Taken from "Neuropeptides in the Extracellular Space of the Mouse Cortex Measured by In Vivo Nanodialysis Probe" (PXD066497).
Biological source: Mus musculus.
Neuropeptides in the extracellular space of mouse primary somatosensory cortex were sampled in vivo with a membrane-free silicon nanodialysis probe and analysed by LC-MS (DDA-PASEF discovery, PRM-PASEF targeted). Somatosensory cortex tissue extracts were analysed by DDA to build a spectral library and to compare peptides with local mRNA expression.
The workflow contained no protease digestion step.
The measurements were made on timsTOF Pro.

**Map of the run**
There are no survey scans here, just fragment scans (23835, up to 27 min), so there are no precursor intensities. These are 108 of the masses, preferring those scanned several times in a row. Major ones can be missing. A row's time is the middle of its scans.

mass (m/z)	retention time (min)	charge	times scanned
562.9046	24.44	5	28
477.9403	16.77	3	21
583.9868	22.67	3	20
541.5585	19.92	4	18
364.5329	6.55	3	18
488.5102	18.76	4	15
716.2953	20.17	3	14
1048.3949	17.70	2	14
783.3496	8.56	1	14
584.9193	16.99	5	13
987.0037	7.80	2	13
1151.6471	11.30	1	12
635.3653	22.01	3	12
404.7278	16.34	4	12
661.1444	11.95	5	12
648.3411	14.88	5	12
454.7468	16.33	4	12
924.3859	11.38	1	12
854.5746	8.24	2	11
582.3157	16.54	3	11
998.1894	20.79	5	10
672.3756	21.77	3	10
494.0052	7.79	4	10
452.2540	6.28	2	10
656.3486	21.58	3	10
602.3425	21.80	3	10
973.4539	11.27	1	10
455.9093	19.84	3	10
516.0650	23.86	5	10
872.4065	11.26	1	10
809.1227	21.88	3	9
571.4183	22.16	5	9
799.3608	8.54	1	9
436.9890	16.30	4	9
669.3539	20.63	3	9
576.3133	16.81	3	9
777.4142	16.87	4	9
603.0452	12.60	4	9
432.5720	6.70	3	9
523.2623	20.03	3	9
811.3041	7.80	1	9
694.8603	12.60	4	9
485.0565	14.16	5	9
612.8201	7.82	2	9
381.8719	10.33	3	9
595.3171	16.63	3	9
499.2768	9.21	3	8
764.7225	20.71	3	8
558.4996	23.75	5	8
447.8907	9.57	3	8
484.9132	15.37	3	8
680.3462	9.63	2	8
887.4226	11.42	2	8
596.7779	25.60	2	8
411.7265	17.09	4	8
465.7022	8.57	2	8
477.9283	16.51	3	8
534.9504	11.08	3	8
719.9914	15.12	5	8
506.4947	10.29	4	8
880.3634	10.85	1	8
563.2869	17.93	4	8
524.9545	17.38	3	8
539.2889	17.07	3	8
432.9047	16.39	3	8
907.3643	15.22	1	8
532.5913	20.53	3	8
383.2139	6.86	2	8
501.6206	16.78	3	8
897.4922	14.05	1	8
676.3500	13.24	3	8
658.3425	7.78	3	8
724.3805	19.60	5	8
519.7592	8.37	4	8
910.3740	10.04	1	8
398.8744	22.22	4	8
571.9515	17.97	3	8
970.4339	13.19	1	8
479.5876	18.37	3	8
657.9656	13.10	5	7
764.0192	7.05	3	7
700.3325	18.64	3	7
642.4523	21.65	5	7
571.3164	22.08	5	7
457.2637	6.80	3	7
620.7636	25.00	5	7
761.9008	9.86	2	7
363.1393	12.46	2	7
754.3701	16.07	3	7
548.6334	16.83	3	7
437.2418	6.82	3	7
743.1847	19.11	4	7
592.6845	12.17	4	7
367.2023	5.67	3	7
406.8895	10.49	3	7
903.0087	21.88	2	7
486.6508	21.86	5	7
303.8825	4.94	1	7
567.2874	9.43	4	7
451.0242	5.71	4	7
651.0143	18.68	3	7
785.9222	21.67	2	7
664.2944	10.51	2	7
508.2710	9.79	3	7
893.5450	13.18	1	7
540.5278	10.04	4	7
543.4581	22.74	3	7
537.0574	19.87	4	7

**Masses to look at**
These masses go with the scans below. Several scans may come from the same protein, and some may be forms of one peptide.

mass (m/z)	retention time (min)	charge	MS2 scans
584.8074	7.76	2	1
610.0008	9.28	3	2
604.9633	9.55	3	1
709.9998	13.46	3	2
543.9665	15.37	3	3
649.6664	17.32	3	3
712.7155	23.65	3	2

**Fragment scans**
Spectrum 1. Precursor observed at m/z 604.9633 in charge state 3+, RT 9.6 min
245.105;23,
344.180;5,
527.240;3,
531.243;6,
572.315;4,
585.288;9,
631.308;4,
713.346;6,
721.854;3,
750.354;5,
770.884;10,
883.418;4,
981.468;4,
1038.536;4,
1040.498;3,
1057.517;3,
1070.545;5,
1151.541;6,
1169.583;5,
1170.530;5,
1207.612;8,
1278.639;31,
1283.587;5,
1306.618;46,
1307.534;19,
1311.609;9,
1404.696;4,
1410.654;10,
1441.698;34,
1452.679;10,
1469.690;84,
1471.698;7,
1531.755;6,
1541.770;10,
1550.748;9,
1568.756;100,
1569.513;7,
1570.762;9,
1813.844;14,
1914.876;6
Ranked matches:
1. GTKDEGPKEVQHYVPE | 90%
Source protein: G-protein coupled receptor 37-like 1 (Gpr37l1, Q99JG2)
Fragment matches: 344.180 y3; 531.243 b5; 585.288 b11^2+; 1151.541 b11-18; 1169.583 b11; 1207.612 y10-18; 1278.639 a12; 1306.618 b12; 1441.698 a13; 1452.679 b13-17; 1469.690 b13; 1550.748 b14-18; 1568.756 b14

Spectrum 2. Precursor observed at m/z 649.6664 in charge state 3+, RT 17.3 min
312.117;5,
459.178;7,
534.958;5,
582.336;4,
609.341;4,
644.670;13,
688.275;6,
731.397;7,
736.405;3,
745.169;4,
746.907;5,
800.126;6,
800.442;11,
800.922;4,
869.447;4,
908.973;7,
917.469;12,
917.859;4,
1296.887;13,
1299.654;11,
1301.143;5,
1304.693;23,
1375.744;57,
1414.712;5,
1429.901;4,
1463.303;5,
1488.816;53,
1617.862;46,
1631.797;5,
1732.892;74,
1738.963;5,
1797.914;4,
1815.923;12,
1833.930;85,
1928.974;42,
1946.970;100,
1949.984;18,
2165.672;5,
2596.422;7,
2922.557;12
Ranked matches:
1. (+42.01)-ATDELASKLSRRLQMEG | 90%
Source protein: EF-hand domain-containing protein D2 (Efhd2, Q9D8Y0)
Fragment matches: 312.117 b3-18; 459.178 b4; 609.341 y10^2+; 736.405 y13-17^2+; 800.442 y14-18^2+; 800.922 y14-17^2+; 908.973 y16-17^2+; 917.469 y16^2+; 1304.693 y11; 1375.744 y12; 1488.816 y13; 1617.862 y14; 1732.892 y15; 1815.923 y16-18; 1833.930 y16; 1946.970 prec

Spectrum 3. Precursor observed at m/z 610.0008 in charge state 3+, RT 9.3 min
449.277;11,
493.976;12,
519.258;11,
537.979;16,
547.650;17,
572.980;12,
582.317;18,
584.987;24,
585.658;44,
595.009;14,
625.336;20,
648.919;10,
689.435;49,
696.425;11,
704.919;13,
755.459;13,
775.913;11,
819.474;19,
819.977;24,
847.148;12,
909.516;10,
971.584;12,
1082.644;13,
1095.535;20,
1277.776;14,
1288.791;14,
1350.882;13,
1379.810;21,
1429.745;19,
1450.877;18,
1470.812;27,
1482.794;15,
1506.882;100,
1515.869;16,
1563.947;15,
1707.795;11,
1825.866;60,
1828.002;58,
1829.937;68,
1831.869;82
Ranked matches:
1. AEKRIKVEKPVVEMDG | 60%
Source protein: Isocitrate dehydrogenase [NADP], mitochondrial (Idh2, P54071), if the peptide is right
Fragment matches: 689.435 b12^2+; 819.474 b14^2+; 819.977 b14^2+ isotope; 1482.794 y13-17; 1506.882 b13; 1828.002 prec

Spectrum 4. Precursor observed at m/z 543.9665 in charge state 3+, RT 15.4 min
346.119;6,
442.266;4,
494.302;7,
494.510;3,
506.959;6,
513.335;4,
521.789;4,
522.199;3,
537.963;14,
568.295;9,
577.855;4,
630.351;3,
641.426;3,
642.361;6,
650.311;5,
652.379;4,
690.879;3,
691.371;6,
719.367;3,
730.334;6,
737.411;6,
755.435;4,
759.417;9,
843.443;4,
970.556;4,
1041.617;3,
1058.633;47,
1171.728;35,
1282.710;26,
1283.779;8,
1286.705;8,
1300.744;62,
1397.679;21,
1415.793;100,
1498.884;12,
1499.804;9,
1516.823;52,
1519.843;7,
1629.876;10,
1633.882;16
Compared with scan 2, this peptide measures about 317.10 Da lighter. Shifted by that mass: scan 2's y12 to 1058.633 (y9 here), y13 to 1171.728 (y10 here), y14 to 1300.744 (y11 here), y15 to 1415.793 (y12 here), y16 to 1516.823 (y13 here).
Ranked matches:
1. (+42.01)-ATDELASKLSRRLQ | 99%
Source protein: EF-hand domain-containing protein D2 (Efhd2, Q9D8Y0)
Fragment matches: 346.119 TDE internal; 442.266 y7-17^2+; 494.302 y8^2+; 537.963 prec-18^3+; 577.855 y10-17^2+; 642.361 y5-17; 730.334 b7; 755.435 y6-17; 970.556 y8-17; 1041.617 y9-17; 1058.633 y9; 1171.728 y10; 1300.744 y11; 1415.793 y12; 1499.804 y13-17; 1516.823 y13; 1629.876 prec

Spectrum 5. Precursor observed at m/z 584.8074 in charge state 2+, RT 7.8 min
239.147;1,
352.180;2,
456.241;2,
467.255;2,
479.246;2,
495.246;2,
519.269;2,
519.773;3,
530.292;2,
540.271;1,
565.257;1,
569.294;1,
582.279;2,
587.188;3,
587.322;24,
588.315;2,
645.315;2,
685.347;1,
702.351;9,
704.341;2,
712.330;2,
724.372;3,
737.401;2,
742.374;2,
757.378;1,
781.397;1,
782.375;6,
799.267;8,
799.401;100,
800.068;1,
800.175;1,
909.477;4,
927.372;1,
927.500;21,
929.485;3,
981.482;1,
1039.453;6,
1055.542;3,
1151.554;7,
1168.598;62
Ranked matches:
1. (+42.01)-AQKPDGGAGLRG | 90%
Source protein: Melanoma-associated antigen D1 (Maged1, Q9QYH6)
Fragment matches: 467.255 b4; 519.269 y11-18^2+; 519.773 y11-17^2+; 530.292 y6; 565.257 b5-17; 582.279 b5; 587.322 y7; 702.351 y8; 781.397 y9-18; 782.375 y9-17; 799.401 y9; 909.477 y10-18; 927.500 y10; 1055.542 y11; 1168.598 prec

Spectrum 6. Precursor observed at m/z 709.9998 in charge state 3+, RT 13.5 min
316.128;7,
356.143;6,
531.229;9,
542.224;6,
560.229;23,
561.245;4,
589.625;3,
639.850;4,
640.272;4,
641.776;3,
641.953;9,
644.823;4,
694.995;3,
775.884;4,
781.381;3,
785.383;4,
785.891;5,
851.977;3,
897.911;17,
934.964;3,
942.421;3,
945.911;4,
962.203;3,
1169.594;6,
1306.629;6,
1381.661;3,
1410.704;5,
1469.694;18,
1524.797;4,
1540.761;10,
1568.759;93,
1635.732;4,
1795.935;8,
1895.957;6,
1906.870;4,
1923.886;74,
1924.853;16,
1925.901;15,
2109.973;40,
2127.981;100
Against scan 1, the neutral mass is about 315.11 Da heavier. Shared peaks include that scan's b11, b12, b13 and b14.
Ranked matches:
1. GTKDEGPKEVQHYVPEEW | 90%
Source protein: G-protein coupled receptor 37-like 1 (Gpr37l1, Q99JG2)
Fragment matches: 316.128 y2-18; 356.143 PEE internal; 531.229 b5; 542.224 y4-18; 560.229 y4; 644.823 b12-18^2+; 775.884 b14-18^2+; 1169.594 b11; 1306.629 b12; 1469.694 b13; 1540.761 y12; 1568.759 b14; 1906.870 b17-17; 1923.886 b17; 2127.981 prec

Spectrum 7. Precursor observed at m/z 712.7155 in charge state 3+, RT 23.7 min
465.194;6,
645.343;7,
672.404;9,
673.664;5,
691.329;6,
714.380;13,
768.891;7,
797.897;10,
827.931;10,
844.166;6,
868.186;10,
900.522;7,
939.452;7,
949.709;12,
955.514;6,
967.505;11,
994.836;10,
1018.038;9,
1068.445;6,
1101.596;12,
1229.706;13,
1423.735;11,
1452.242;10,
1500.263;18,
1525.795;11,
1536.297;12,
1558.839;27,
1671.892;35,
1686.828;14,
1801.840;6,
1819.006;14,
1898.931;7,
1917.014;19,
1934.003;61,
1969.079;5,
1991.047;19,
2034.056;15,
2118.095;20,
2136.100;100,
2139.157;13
Ranked matches:
1. TTDFLDTIKSNLDRALGKQ | 99%
Source protein: Isocitrate dehydrogenase [NADP], mitochondrial (Idh2, P54071)
Fragment matches: 465.194 b4; 645.343 y17^3+; 672.404 y6; 900.522 y8; 967.505 y17^2+; 1018.038 y18^2+; 1101.596 y10; 1229.706 y11; 1558.839 y14; 1819.006 y16; 1917.014 y17-17; 1934.003 y17; 2136.100 prec

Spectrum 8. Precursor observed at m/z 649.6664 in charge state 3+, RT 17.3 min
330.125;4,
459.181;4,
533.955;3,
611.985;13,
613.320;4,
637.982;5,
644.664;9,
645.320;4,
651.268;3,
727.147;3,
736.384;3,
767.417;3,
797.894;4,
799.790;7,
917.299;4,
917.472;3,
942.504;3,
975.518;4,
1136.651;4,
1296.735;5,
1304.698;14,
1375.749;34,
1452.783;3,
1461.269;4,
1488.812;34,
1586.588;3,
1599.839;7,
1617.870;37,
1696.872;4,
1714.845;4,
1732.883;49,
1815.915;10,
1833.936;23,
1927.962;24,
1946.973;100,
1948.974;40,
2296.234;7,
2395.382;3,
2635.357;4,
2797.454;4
Same precursor as scan 2 and at about the same time. Shared peaks include that scan's b4, y11, y12, y13, y14, y15, y16 and y16^2+.
Ranked matches:
1. (+42.01)-ATDELASKLSRRLQMEG | 90%
Source protein: EF-hand domain-containing protein D2 (Efhd2, Q9D8Y0)
Fragment matches: 330.125 b3; 459.181 b4; 611.985 y16^3+; 917.472 y16^2+; 1304.698 y11; 1375.749 y12; 1488.812 y13; 1599.839 y14-18; 1617.870 y14; 1714.845 y15-18; 1732.883 y15; 1815.915 y16-18; 1833.936 y16; 1946.973 prec

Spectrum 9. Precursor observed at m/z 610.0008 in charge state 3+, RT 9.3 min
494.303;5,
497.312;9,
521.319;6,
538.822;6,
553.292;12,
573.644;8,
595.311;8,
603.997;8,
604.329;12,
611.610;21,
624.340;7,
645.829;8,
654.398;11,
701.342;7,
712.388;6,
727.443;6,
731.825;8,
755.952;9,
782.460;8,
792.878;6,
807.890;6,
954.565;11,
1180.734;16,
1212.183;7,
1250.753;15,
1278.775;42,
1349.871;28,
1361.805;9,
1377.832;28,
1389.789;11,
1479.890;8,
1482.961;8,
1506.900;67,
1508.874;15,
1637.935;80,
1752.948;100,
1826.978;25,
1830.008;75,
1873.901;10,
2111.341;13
Ranked matches:
1. AEKRIKVEKPVVEMDG | 90%
Source protein: Isocitrate dehydrogenase [NADP], mitochondrial (Idh2, P54071)
Fragment matches: 603.997 prec-18^3+; 604.329 prec-17^3+; 954.565 b8; 1278.775 b11; 1377.832 b12; 1506.900 b13; 1637.935 b14; 1752.948 b15

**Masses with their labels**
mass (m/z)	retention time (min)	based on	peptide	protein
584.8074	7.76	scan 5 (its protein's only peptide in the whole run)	(+42.01)-AQKPDGGAGLRG	Maged1 (rests on one peptide)
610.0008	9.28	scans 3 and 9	AEKRIKVEKPVVEMDG	Idh2
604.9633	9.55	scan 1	GTKDEGPKEVQHYVPE	Gpr37l1
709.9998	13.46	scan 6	GTKDEGPKEVQHYVPEEW	Gpr37l1
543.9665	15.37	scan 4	(+42.01)-ATDELASKLSRRLQ	Efhd2
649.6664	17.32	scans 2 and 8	(+42.01)-ATDELASKLSRRLQMEG	Efhd2
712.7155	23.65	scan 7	TTDFLDTIKSNLDRALGKQ	Idh2

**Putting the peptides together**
- Scans 1 and 6: 2 peptides of G-protein coupled receptor 37-like 1 (Gpr37l1, Q99JG2). These scans cover residues 47-64 of its 481 residues.
- Scans 2, 4 and 8: 2 peptides of EF-hand domain-containing protein D2 (Efhd2, Q9D8Y0). These scans cover residues 2-18 of its 240 residues.
- Scans 7 and 9: 2 peptides of Isocitrate dehydrogenase [NADP], mitochondrial (Idh2, P54071). These scans cover residues 40-55 and 434-452 of its 452 residues. Scan 3 may belong here too.